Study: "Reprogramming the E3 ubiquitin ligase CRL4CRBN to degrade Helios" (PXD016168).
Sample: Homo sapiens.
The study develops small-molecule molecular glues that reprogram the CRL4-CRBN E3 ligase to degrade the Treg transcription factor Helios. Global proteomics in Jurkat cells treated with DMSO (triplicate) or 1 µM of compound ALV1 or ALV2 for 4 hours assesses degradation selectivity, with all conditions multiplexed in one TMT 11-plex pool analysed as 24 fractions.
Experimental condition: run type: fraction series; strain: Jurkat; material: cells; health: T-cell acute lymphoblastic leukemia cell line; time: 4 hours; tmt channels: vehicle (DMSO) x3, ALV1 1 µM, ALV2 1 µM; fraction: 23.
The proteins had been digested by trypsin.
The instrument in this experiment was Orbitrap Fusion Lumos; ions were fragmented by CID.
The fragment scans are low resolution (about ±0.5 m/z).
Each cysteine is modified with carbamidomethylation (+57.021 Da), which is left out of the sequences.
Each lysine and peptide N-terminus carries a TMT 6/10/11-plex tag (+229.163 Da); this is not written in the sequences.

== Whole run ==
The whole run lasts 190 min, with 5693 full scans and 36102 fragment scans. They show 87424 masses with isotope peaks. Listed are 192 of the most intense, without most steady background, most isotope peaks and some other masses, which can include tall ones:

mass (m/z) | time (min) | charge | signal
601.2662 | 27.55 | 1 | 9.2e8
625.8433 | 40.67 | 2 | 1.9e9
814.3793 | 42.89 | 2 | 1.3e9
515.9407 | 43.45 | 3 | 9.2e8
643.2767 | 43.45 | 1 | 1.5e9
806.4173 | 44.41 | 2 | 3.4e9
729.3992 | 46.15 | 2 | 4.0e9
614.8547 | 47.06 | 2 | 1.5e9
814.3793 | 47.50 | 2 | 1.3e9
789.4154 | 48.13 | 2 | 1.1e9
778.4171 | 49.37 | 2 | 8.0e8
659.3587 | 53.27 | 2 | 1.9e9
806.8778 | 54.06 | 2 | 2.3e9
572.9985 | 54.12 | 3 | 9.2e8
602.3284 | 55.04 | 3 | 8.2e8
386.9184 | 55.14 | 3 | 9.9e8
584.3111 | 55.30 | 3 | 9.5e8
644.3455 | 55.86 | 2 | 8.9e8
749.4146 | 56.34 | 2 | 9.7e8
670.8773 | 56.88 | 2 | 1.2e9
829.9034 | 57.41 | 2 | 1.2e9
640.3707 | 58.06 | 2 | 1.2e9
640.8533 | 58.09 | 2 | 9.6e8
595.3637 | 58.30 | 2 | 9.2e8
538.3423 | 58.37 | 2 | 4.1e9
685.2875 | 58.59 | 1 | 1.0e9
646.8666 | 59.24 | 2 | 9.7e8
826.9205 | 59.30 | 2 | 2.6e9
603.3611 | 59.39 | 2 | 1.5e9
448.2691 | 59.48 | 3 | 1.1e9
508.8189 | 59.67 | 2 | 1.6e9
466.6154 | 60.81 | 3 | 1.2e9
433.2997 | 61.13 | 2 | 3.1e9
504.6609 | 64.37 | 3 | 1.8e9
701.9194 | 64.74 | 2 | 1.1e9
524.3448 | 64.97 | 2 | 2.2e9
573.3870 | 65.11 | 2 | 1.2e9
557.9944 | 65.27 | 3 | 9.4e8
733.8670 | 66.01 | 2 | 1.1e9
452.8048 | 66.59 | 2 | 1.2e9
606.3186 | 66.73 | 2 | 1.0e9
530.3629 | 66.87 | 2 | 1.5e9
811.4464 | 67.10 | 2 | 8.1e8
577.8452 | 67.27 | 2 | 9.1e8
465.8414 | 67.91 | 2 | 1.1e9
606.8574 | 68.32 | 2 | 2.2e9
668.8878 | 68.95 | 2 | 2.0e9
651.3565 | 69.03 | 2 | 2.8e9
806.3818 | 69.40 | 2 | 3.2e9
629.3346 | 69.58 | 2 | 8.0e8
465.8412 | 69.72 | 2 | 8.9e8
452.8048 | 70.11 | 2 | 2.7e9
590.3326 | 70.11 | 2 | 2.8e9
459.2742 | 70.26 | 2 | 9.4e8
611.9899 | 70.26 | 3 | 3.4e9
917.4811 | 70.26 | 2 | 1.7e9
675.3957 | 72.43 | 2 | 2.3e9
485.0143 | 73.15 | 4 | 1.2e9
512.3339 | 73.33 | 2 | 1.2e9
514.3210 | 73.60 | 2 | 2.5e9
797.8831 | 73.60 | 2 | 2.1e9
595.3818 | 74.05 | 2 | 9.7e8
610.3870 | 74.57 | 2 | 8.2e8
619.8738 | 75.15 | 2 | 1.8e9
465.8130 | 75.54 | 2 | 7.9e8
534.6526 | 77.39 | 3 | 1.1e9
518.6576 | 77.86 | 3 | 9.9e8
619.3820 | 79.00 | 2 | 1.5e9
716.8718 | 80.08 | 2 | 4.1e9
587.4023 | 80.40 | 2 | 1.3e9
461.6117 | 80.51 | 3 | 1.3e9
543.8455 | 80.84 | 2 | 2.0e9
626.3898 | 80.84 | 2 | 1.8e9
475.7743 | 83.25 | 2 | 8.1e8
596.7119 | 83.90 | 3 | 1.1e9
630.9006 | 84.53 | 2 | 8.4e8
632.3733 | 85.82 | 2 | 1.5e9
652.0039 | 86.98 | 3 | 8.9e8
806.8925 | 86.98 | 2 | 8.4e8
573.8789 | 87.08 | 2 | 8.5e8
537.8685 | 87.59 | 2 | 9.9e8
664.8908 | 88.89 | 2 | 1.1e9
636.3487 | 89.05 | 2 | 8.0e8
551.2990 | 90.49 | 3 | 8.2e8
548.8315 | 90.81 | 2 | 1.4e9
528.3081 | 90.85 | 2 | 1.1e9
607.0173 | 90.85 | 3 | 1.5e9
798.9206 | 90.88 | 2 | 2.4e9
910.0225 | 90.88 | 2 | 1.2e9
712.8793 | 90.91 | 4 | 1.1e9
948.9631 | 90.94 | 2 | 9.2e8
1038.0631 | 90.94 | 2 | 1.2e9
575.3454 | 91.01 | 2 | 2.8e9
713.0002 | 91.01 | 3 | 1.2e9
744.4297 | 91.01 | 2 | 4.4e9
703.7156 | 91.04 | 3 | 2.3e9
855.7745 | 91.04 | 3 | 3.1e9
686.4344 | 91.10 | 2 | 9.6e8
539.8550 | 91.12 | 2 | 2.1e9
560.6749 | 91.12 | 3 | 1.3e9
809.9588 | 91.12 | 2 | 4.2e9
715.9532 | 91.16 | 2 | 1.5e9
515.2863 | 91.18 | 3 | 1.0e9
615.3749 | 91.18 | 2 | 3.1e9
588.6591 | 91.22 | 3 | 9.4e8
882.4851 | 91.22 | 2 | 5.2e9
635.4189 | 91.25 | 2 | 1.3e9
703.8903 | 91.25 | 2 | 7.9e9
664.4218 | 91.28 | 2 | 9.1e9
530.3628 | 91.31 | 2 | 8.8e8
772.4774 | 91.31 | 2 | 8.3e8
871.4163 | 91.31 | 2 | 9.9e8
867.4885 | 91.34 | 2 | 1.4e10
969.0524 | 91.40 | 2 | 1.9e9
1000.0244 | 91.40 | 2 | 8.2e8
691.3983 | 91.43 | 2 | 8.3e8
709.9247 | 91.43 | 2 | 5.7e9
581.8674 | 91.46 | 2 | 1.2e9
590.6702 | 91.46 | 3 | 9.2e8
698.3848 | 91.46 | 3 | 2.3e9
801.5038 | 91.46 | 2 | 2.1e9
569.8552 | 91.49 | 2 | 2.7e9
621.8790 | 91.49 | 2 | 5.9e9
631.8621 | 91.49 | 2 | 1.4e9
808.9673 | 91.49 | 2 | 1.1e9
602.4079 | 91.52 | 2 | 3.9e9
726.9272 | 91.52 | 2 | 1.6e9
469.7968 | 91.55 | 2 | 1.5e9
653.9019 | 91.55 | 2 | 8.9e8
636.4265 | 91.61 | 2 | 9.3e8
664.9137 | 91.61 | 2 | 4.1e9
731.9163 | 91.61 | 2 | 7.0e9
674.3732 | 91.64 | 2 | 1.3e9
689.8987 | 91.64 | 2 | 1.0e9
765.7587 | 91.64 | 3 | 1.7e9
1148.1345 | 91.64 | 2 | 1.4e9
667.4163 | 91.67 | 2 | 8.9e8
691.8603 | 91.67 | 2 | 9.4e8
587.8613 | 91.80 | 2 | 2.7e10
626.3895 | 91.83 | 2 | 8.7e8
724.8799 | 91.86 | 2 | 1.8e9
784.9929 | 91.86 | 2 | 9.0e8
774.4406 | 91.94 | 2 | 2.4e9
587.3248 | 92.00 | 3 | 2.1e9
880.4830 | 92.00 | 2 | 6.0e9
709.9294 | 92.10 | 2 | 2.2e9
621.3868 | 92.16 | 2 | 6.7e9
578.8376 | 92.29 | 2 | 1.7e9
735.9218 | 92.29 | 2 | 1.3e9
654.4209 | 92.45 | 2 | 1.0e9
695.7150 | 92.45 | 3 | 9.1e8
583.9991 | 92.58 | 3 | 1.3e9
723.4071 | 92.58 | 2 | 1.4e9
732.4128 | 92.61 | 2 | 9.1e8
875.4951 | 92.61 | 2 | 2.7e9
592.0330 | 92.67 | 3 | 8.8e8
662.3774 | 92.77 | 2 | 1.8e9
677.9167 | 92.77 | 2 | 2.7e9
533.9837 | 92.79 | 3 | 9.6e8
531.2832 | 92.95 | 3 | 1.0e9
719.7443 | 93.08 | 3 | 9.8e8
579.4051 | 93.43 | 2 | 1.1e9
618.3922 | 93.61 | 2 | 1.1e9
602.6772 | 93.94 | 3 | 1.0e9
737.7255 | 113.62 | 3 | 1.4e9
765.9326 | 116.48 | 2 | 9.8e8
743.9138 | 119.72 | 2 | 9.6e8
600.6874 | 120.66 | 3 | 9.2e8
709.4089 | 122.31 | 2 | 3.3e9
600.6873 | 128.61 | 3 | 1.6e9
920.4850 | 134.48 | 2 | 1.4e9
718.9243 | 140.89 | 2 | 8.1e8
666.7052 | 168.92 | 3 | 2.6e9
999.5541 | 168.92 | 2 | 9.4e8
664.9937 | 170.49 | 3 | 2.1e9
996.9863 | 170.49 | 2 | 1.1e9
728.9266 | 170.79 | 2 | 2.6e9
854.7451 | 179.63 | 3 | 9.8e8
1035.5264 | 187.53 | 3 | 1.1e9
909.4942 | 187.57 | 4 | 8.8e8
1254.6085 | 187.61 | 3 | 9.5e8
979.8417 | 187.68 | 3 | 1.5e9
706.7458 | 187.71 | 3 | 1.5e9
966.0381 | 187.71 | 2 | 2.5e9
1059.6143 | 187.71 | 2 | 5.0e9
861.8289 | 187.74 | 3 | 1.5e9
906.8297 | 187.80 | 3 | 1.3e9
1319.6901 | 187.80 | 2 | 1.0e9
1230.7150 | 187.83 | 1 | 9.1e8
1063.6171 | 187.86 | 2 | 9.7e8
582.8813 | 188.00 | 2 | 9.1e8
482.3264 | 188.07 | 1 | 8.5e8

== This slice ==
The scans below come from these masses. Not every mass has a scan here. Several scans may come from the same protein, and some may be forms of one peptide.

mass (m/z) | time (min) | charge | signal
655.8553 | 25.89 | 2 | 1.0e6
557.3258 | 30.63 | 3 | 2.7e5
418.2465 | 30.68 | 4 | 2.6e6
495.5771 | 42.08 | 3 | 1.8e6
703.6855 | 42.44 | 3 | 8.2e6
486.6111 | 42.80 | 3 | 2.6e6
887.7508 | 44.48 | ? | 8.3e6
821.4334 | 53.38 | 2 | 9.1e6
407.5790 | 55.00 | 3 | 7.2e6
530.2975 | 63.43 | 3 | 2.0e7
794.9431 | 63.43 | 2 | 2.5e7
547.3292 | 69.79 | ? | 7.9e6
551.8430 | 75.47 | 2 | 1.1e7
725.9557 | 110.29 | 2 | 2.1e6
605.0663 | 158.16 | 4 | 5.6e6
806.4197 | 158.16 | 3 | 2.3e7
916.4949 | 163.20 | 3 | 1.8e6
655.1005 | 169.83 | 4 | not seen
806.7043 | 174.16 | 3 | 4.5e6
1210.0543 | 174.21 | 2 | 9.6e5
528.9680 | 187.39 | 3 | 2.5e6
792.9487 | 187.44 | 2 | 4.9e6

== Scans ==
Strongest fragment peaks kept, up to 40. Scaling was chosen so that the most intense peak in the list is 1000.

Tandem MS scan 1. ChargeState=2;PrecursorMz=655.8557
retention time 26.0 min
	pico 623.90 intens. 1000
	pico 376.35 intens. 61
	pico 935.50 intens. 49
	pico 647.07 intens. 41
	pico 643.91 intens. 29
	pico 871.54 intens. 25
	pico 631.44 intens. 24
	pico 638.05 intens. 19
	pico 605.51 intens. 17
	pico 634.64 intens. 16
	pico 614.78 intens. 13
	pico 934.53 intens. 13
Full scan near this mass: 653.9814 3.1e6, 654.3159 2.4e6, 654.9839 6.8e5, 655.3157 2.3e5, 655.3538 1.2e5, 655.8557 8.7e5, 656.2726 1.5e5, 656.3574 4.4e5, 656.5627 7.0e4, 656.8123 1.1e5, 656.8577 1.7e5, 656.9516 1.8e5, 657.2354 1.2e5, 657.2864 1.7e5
Interpretation: M[+15.9949]SLENDK - good, 90%
Explained peaks: y1 (376.35), y3 (605.51), parent-H2O 2+ (647.07), b6 (935.50)

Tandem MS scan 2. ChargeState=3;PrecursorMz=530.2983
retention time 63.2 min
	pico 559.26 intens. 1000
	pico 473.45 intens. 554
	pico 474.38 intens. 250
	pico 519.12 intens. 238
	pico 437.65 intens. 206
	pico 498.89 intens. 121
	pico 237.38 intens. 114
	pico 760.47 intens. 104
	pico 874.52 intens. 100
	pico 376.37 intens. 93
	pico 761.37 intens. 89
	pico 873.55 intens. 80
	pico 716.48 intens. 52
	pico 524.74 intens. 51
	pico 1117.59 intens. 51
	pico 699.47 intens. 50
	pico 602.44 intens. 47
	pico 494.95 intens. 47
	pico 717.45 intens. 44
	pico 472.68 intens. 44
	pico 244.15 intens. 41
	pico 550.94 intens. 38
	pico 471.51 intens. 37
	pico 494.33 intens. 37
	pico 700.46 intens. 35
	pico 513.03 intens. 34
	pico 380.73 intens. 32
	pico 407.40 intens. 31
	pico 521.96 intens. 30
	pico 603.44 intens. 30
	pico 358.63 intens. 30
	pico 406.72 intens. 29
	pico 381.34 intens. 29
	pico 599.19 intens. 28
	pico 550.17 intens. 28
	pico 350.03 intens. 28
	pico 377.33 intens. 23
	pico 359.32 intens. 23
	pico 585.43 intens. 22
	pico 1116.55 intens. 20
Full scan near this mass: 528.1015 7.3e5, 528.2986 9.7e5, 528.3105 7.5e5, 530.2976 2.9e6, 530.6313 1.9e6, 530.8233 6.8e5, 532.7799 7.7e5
Interpretation: IGACELNEPK - firm, 99%
Explained peaks: y2 2+ (237.38), y1 (376.37), y1 M+1 (377.33), b5 2+ (380.73), b6 2+ (437.65), y2 (473.45), b7 2+ (494.33), b8 2+ (559.26), y3-NH3 (585.43), y3 (602.44), y4-NH3 (699.47), y4 (716.48), b5 (760.47), b6 (873.55), b8 (1116.55)

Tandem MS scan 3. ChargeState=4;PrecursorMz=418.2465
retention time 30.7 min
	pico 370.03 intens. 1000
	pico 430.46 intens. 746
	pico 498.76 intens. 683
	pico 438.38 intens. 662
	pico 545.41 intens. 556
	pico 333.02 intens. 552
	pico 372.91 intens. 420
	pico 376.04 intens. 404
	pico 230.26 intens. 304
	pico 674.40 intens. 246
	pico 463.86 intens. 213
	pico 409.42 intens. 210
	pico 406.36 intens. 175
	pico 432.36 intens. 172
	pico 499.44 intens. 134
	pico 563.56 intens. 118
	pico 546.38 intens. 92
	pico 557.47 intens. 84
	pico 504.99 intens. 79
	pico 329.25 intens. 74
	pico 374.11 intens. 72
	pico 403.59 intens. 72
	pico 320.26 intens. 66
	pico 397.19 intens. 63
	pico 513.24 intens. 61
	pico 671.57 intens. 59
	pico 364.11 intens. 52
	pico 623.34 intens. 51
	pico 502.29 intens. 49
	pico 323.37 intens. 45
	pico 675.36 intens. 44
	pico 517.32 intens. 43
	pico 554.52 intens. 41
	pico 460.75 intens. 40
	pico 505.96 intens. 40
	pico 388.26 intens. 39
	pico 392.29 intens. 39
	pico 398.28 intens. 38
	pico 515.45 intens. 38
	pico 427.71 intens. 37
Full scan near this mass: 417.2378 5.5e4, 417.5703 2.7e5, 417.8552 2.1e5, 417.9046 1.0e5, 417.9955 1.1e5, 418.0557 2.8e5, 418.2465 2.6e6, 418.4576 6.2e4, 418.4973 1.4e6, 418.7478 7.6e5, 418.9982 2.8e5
Interpretation: VSEEHDVLRK - firm, 99%
Explained peaks: b1 (329.25), y6 3+ (333.02), y4 2+ (372.91), y7 3+ or y1 (376.04), a2 (388.26), b5 2+ (406.36), y5 2+ (430.46), b9 3+ (432.36), b6 2+ (463.86), y6 2+ (498.76), b7 2+ (513.24), a3 (517.32), b3 (545.41), b3 M+1 (546.38), y7 2+ (563.56), y9 2+ (671.57), b4 (674.40), b4 M+1 (675.36)

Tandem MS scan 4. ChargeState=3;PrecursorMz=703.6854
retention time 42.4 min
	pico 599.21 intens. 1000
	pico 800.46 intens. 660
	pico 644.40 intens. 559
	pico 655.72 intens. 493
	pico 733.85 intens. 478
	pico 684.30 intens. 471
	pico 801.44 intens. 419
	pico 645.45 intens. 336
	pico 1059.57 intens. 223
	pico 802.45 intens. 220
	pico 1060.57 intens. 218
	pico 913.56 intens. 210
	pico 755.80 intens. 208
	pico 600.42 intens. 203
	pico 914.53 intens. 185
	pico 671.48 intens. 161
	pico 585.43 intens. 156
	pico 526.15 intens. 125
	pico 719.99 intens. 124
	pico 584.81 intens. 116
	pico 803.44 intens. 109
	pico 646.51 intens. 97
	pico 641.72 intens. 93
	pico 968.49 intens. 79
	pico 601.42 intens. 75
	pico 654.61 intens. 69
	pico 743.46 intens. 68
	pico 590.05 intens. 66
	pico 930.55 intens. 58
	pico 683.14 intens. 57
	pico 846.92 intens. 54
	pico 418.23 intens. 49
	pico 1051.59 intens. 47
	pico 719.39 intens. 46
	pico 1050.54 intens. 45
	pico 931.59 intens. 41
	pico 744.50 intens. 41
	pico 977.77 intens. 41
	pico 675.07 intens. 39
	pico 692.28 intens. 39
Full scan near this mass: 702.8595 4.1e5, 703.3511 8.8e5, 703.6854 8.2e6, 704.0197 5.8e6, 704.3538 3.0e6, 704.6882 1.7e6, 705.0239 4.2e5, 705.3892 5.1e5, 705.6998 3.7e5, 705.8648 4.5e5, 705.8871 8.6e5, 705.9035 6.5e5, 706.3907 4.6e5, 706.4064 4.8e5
Interpretation: VGVDSDQEHLGVPENER - firm, 99%
Explained peaks: y3 (418.23), y9 2+ (526.15), b9 2+ (599.21), y5 (644.40), y11 2+ (654.61), b10 2+ (655.72), b11-H2O 2+ (675.07), b11 2+ (684.30), b12 2+ (733.85), y6 (743.46), y6 M+1 (744.50), y13 2+ (755.80), y7 (800.46), y7 M+1 (801.44), y8 (913.56), b7 (930.55), b7 M+1 (931.59), y9 (1050.54), b8 (1059.57)

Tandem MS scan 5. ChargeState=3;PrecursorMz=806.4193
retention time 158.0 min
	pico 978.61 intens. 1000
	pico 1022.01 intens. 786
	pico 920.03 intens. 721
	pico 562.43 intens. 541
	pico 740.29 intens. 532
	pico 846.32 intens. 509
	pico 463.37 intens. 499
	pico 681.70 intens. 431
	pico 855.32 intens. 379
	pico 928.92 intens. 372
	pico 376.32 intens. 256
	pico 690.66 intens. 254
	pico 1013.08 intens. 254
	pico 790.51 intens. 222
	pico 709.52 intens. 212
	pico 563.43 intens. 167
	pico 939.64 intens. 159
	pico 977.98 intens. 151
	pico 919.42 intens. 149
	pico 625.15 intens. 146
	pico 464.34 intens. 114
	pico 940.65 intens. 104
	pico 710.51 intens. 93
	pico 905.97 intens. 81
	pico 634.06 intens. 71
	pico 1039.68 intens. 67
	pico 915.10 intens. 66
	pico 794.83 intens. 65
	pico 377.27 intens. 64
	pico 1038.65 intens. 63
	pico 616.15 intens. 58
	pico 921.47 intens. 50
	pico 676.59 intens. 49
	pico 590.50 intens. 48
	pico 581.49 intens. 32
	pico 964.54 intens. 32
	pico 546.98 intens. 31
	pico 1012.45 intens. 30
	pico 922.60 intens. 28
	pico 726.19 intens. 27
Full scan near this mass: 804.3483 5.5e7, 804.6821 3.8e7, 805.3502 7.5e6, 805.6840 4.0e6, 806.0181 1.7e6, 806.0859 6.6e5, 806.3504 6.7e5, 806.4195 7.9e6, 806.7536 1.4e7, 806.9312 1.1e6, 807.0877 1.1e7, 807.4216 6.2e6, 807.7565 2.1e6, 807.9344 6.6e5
Interpretation: YHESSQMSSLVETFVSK - firm, 99%
Explained peaks: y1 (376.32), y1 M+1 (377.27), y2 (463.37), y2 M+1 (464.34), b7 2+ (546.98), y3 (562.43), y3 M+1 (563.43), b8-H2O 2+ (581.49), b8 2+ (590.50), b9 2+ (634.06), b10 2+ (690.66), y4 (709.52), y4 M+1 (710.51), b11 2+ (740.29), b13 2+ (855.32), b14-H2O 2+ (919.42), b14 2+ (928.92), y6 (939.64), y6 M+1 (940.65), b15 2+ (977.98), y7 (1038.65)

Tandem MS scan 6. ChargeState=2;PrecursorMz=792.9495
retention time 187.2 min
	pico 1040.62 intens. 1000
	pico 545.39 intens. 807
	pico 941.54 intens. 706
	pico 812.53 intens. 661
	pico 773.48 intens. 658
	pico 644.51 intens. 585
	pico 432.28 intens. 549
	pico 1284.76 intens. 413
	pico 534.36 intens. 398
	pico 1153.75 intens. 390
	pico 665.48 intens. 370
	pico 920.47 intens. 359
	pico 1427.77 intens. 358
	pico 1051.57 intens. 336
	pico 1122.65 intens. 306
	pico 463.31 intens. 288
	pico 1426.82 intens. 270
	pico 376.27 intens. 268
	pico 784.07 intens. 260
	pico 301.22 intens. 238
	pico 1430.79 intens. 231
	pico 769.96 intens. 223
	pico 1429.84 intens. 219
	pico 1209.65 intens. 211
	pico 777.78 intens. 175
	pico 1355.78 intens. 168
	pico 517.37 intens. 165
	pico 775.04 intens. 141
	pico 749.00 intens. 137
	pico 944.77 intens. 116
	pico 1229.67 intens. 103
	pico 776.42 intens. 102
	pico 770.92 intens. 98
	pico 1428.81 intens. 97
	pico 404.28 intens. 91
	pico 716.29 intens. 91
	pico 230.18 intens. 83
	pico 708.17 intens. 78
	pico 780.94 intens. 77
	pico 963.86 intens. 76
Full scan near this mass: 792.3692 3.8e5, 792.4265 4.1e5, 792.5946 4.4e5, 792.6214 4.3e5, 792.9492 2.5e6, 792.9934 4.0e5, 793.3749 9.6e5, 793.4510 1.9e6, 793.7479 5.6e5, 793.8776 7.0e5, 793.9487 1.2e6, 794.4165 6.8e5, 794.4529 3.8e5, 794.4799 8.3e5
Interpretation: AMIVEFMASK - firm, 99%
Explained peaks: b1 (301.22), y1 (376.27), a2 (404.28), b2 (432.28), y2 (463.31), a3 or y3-NH3 (517.37), y3 (534.36), b3 (545.39), b4 (644.51), y4 (665.48), b5 (773.48), parent-H2O 2+ (784.07), y5 (812.53), b6 (920.47), y6 (941.54), y7 (1040.62), b7 (1051.57), b8 (1122.65), y8 (1153.75), b9 (1209.65), y9 (1284.76)

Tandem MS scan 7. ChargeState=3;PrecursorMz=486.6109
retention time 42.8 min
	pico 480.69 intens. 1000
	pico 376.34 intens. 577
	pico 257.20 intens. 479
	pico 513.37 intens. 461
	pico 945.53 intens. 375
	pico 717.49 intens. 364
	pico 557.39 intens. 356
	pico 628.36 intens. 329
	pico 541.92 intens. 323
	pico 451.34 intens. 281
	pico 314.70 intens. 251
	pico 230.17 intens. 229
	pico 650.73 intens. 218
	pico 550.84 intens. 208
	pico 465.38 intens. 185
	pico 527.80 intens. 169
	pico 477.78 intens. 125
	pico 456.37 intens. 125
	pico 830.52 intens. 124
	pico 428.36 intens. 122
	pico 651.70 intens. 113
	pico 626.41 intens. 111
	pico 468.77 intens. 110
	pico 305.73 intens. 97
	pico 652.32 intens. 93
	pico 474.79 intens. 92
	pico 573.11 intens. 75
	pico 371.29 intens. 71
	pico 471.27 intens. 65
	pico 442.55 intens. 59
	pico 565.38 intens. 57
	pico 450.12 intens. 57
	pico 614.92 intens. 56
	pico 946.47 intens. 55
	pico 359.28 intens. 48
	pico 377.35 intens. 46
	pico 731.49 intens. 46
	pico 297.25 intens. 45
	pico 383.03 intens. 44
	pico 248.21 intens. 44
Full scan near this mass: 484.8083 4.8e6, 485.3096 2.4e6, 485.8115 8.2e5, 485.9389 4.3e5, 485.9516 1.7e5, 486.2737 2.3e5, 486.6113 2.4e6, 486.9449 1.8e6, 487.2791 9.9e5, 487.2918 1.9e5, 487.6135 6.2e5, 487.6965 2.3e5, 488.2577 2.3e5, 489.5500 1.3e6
Interpretation: VVECIDHK - firm, 99%
Explained peaks: y2 2+ (257.20), y3 2+ (314.70), y4 2+ (371.29), y1 (376.34), y1 M+1 (377.35), b2 (428.36), y5 2+ (451.34), parent-H2O 3+ (480.69), y2 (513.37), b7 2+ (541.92), b3 (557.39), y7 2+ (565.38), y3 (628.36), b4 (717.49), b5 (830.52), b6 (945.53), b6 M+1 (946.47)

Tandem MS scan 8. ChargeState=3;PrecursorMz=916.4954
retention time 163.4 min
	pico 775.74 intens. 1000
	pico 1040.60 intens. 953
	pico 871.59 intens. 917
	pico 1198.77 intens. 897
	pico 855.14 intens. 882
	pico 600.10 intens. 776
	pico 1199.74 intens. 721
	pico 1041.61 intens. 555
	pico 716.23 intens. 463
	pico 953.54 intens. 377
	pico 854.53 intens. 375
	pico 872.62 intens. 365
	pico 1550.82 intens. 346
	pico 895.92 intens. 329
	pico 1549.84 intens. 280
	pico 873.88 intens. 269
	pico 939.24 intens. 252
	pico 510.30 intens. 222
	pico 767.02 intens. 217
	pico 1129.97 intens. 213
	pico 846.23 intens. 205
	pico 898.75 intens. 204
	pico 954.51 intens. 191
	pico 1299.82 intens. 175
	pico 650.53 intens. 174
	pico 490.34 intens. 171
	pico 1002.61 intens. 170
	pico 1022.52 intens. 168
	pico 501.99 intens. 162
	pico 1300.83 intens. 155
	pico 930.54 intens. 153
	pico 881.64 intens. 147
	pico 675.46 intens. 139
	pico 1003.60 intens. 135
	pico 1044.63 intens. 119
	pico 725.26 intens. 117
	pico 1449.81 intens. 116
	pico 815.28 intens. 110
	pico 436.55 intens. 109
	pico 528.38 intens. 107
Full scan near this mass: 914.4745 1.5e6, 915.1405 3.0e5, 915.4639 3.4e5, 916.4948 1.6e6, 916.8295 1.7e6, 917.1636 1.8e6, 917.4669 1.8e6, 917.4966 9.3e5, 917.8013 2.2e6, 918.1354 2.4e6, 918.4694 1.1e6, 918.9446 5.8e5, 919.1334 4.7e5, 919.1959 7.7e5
Interpretation: EGSYSSLSPPTLTPVMPVNAGGK - good, 90%
Explained peaks: y7 2+ (436.55), y3 (490.34), y8 2+ (501.99), y10 2+ (600.10), y11 2+ (650.53), y5 (675.46), b12-H2O 2+ (716.23), b12 2+ (725.26), b13 2+ (775.74), b14-H2O 2+ (815.28), y15 2+ (854.53), y7 (871.59), y7 M+1 (872.62), b15 2+ (873.88), b16 2+ (939.24), b7 (953.54), b7 M+1 (954.51), y8 (1002.61), y8 M+1 (1003.60), b8-H2O (1022.52), b8 (1040.60), b20 2+ (1129.97), y10 (1198.77), y10 M+1 (1199.74), y11 (1299.82), y11 M+1 (1300.83), b13 (1549.84)

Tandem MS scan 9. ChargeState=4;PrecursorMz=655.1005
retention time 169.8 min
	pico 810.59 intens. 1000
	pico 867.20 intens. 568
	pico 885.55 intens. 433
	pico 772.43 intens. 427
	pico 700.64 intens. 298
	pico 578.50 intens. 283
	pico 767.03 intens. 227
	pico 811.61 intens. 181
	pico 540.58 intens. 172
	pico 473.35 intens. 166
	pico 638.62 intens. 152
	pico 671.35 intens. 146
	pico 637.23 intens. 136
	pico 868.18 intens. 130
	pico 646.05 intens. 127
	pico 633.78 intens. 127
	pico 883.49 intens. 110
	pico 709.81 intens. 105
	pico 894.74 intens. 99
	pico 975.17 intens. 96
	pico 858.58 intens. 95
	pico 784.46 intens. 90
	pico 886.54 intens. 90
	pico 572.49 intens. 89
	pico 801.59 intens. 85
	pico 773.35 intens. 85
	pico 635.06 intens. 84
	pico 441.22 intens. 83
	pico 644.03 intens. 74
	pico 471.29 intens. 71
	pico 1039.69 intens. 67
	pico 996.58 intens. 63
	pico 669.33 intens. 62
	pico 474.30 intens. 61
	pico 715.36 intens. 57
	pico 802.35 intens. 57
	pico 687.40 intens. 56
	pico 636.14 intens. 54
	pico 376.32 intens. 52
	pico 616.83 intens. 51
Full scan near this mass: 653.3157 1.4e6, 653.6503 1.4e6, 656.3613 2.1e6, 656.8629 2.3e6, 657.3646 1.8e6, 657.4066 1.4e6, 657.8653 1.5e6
Interpretation: LQEDGLLSNVSHVIVDEVHER - firm, 99%
Explained peaks: y3 (441.22), b2 (471.29), a3 or y15-H2O 3+ (572.49), y15 3+ (578.50), y10 2+ (616.83), y17 3+ (635.06), y5 (669.33), a4 (687.40), y12 2+ (709.81), b4 (715.36), y13 2+ (767.03), b5 (772.43), b5 M+1 (773.35), y6 (784.46), y14-H2O 2+ (801.59), y14 2+ (810.59), y15 2+ (867.20), y7 (883.49), b6 (885.55), b6 M+1 (886.54), b16 2+ (975.17), y8 (996.58), b17 2+ (1039.69)

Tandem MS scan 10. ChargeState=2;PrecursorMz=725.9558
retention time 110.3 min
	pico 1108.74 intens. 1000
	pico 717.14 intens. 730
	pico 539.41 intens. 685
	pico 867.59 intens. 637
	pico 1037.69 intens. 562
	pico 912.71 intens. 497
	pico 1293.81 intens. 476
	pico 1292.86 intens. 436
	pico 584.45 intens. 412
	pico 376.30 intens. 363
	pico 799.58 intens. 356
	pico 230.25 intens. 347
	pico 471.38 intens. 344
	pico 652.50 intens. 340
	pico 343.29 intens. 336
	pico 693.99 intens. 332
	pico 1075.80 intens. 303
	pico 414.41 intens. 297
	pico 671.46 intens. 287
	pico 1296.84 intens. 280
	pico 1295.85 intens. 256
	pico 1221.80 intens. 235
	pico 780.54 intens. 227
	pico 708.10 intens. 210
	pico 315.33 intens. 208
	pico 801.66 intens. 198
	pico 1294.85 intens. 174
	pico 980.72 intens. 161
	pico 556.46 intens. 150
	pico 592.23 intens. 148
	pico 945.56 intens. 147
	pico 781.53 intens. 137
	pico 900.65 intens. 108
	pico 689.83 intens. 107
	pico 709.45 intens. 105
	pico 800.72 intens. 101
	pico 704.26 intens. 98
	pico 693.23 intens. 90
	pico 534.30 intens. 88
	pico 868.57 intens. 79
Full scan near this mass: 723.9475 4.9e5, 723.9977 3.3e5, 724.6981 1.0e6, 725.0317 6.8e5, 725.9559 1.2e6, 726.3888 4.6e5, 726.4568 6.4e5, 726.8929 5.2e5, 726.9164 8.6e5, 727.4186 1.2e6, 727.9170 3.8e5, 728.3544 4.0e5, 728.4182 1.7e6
Interpretation: IAGLSQIYK - firm, 99%
Explained peaks: a1 (315.33), b1 (343.29), y1 (376.30), b2 (414.41), b3 (471.38), y2 (539.41), a4 (556.46), b4 (584.45), y3 (652.50), b5 (671.46), parent-H2O 2+ (717.14), y4 (780.54), b6 (799.58), b6 M+1 (800.72), y5 (867.59), y5 M+1 (868.57), b7 (912.71), y6 (980.72), y7 (1037.69), b8 (1075.80), y8 (1108.74)

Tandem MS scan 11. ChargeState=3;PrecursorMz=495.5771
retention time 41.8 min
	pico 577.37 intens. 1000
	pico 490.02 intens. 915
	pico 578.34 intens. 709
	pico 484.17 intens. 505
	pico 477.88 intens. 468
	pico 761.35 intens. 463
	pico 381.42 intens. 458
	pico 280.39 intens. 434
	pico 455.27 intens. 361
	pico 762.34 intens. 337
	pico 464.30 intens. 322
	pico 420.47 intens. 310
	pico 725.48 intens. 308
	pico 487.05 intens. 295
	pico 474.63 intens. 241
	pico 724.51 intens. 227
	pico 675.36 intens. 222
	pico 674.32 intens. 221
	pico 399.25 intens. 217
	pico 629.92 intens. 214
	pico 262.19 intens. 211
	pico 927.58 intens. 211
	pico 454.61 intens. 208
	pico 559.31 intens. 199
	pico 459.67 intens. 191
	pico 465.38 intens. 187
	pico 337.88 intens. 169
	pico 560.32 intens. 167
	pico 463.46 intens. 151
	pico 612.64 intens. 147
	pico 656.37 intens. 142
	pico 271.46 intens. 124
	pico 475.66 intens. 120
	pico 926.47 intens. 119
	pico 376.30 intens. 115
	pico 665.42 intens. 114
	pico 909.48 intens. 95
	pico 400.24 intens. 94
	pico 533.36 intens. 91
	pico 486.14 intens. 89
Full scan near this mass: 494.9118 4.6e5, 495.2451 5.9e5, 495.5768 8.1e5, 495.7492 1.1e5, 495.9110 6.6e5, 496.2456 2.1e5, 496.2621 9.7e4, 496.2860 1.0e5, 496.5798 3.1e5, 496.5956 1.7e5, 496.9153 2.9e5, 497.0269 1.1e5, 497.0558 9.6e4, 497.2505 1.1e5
Interpretation: AYIFSDCHSR - firm, 99%
Explained peaks: y2 (262.19), y4 2+ (280.39), y5 2+ (337.88), y6 2+ (381.42), y3 (399.25), y7 2+ or b6-H2O 2+ (454.61), b2 (464.30), y4 (559.31), b3 (577.37), b8 2+ (612.64), y5 (674.32), b4 (724.51), y6 (761.35), b6 (926.47)

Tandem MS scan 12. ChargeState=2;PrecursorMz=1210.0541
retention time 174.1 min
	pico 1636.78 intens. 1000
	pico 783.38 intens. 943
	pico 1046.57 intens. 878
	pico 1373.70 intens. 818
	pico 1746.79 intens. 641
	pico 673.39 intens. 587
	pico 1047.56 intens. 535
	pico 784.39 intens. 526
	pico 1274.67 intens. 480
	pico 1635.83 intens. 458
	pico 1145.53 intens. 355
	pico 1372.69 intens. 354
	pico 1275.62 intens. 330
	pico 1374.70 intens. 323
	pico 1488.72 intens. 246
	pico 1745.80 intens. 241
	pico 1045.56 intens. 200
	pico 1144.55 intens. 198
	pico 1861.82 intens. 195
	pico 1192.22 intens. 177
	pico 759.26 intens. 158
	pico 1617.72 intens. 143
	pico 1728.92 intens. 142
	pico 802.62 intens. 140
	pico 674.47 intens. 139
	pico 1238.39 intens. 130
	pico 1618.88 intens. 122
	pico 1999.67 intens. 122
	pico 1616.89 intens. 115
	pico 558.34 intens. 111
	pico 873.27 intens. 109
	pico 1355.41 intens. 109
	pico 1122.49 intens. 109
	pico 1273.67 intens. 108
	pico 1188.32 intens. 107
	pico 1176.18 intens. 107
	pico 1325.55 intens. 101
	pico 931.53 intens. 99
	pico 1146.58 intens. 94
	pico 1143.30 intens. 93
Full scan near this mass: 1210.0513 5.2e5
Interpretation: ATGVDEEDVEVFDSFENMR as its M+1 isotope - firm, 99%
Explained peaks: b4 (558.34), b5 (673.39), b5 M+1 (674.47), y6 (783.38), y6 M+1 (784.39), b6 (802.62), b7 (931.53), y8 (1045.56), b8 (1046.57), b8 M+1 (1047.56), y9 (1144.55), b9 (1145.53), b9 M+1 (1146.58), y10 (1273.67), b10 (1274.67), b10 M+1 (1275.62), y11 (1372.69), b11 (1373.70), b11 M+1 (1374.70), y13 (1616.89), b13-H2O (1617.72), b13-H2O M+1 (1618.88), b13 (1635.83), y14 (1745.80)

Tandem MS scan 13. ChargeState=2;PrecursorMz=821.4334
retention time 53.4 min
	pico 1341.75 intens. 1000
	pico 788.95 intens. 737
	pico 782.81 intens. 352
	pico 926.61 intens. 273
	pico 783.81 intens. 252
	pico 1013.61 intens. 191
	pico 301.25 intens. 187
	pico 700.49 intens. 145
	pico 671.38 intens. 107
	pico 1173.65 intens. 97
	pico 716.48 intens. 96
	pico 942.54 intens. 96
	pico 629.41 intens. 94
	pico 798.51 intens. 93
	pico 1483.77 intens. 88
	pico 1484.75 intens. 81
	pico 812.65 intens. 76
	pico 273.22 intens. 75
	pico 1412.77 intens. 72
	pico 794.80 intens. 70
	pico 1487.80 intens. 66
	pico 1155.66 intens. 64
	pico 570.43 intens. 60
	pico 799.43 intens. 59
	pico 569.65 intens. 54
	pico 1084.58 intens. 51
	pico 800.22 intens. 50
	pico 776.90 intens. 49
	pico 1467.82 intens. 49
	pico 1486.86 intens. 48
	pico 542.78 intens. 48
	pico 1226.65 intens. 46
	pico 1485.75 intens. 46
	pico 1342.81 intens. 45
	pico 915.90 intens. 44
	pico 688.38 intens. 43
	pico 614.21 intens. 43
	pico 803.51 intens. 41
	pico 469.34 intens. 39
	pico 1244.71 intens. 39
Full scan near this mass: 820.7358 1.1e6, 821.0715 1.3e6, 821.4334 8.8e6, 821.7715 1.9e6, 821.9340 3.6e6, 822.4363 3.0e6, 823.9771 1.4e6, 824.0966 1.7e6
Interpretation: APACSPEAAAAQLR - firm, 99%
Explained peaks: a1 (273.22), b1 (301.25), b4 or y6 (629.41), y13 2+ (671.38), a5 (688.38), y7 (700.49), b5 (716.48), y9 (926.61), b7 (942.54), y10 or b8 (1013.61), b9 (1084.58), y11 (1173.65), y12 (1244.71), y13 (1341.75), y13 M+1 (1342.81), b13 (1467.82)

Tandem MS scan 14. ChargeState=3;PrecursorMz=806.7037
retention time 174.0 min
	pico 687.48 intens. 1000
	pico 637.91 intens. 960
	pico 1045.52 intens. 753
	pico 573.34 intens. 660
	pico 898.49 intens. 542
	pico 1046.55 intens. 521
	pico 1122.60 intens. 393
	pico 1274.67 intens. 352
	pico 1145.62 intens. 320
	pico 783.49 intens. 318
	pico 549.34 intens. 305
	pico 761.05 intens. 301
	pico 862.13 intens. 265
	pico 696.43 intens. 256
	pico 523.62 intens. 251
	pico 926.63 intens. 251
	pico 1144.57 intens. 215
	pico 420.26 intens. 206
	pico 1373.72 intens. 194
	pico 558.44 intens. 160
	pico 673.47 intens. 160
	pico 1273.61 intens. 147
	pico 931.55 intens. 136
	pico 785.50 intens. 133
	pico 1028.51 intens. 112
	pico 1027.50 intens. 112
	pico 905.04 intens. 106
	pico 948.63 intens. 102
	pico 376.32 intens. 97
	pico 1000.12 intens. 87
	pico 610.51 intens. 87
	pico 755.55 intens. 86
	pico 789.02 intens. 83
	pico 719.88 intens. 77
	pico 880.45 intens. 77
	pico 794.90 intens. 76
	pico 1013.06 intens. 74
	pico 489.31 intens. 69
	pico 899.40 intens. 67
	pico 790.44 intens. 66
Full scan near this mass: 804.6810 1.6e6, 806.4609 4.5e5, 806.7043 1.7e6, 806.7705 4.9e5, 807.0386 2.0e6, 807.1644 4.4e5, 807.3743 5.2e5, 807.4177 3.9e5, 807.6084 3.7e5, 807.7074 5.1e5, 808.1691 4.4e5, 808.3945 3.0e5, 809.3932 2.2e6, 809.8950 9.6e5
Interpretation: ATGVDEEDVEVFDSFENMR - firm, 99%
Explained peaks: y3 (420.26), y8 2+ or b8 2+ (523.62), y4 (549.34), b4 (558.44), b5 (673.47), y5 (696.43), b12 2+ (761.05), y6 (783.49), b6-NH3 (785.50), b14 2+ (862.13), y7-H2O (880.45), y7 (898.49), y7 M+1 (899.40), b15-H2O 2+ (926.63), b7 (931.55), b16 2+ or y17-H2O 2+ (1000.12), y8-H2O (1027.50), b8-H2O or y8-NH3 (1028.51), y8 (1045.52), b18 2+ (1122.60), y9 (1144.57), b9 (1145.62), y10 (1273.61), b10 (1274.67), b11 (1373.72)

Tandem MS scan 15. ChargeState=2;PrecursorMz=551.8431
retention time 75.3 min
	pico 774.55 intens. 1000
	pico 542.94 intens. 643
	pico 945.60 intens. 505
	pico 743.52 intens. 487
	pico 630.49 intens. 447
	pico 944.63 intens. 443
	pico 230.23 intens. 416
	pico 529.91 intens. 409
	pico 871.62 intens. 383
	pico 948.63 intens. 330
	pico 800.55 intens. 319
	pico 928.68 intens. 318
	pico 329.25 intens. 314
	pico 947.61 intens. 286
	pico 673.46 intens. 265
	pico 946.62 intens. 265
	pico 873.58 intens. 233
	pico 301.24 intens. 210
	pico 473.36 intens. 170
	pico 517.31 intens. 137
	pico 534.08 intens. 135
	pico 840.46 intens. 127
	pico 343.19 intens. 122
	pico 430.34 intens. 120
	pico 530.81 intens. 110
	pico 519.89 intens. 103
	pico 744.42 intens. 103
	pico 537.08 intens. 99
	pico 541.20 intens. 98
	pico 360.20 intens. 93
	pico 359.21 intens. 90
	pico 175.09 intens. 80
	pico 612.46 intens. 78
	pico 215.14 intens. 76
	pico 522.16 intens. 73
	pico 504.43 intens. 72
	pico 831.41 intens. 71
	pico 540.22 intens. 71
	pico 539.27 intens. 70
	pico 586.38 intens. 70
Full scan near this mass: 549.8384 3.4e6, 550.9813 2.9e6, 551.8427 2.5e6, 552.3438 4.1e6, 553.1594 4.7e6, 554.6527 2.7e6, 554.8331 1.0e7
Interpretation: VTSLLGAGR - firm, 99%
Explained peaks: y1 (175.09), y2-NH3 (215.14), a1 (301.24), b1 (329.25), y4-NH3 (343.19), y4 (360.20), b2 (430.34), y5 (473.36), b3 (517.31), parent-H2O 2+ (542.94), y6 (586.38), b4-H2O (612.46), b4 (630.49), y7 (673.46), b5 (743.52), b5 M+1 (744.42), y8 (774.55), b6 (800.55), b7 (871.62), b8 (928.68)

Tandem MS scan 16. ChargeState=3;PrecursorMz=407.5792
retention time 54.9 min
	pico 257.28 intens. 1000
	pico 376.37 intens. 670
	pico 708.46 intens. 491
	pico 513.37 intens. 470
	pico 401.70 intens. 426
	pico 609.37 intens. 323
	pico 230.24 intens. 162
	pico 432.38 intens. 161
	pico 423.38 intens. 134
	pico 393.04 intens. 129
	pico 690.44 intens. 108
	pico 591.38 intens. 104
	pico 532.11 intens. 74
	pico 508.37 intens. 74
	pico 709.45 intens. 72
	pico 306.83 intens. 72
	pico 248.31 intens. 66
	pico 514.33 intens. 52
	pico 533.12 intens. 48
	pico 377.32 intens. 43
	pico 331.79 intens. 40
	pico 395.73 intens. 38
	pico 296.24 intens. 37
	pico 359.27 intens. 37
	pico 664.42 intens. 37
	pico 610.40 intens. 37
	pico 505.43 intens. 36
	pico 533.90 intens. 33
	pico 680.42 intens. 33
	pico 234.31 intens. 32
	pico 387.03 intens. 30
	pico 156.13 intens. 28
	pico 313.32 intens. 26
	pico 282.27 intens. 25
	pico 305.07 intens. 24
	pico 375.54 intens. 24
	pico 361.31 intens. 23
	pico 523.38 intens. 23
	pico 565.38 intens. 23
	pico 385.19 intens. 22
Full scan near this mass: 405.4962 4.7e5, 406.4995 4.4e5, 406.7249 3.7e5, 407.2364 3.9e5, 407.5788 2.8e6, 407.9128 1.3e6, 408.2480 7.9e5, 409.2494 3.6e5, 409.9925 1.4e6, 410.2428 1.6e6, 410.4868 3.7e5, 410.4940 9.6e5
Interpretation: unidentified

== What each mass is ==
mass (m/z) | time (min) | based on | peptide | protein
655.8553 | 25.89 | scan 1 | M[+15.9949]SLENDK | DHX29
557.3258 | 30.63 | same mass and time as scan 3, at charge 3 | VSEEHDVLRK | HCLS1
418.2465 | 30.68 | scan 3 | VSEEHDVLRK | HCLS1
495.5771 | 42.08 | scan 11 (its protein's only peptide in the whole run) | AYIFSDCHSR | EEF2KMT (rests on one peptide)
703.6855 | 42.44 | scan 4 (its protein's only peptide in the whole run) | VGVDSDQEHLGVPENER | SLC9A6 (rests on one peptide)
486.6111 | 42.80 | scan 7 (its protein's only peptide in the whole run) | VVECIDHK | CLK1 (rests on one peptide)
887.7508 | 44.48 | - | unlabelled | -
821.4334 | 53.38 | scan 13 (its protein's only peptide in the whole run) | APACSPEAAAAQLR | FCHO1 (rests on one peptide)
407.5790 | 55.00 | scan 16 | unlabelled | -
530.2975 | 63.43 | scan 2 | IGACELNEPK | DHX29
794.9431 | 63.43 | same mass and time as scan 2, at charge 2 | IGACELNEPK | DHX29
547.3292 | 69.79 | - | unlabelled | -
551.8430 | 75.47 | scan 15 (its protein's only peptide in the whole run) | VTSLLGAGR | BRWD1 (rests on one peptide)
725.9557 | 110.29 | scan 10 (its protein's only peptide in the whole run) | IAGLSQIYK | FOXN2 (rests on one peptide)
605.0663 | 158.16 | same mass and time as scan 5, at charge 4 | YHESSQMSSLVETFVSK | DHX29
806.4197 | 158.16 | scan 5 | YHESSQMSSLVETFVSK | DHX29
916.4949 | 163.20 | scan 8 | EGSYSSLSPPTLTPVMPVNAGGK | JMJD1C
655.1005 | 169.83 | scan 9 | LQEDGLLSNVSHVIVDEVHER | DHX29
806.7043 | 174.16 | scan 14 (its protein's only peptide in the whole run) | ATGVDEEDVEVFDSFENMR | FASTKD5 (rests on one peptide)
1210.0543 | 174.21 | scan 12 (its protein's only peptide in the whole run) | ATGVDEEDVEVFDSFENMR as its M+1 isotope | FASTKD5 (rests on one peptide)
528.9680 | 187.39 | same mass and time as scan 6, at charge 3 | AMIVEFMASK | IGHMBP2
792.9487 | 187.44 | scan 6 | AMIVEFMASK | IGHMBP2

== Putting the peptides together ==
- Scans 1, 2, 5 and 9: 4 peptides of ATP-dependent RNA helicase DHX29 (DHX29, Q7Z478). These scans cover residues 687-707, 956-972, 1056-1065 and 1349-1355 of its 1369 residues.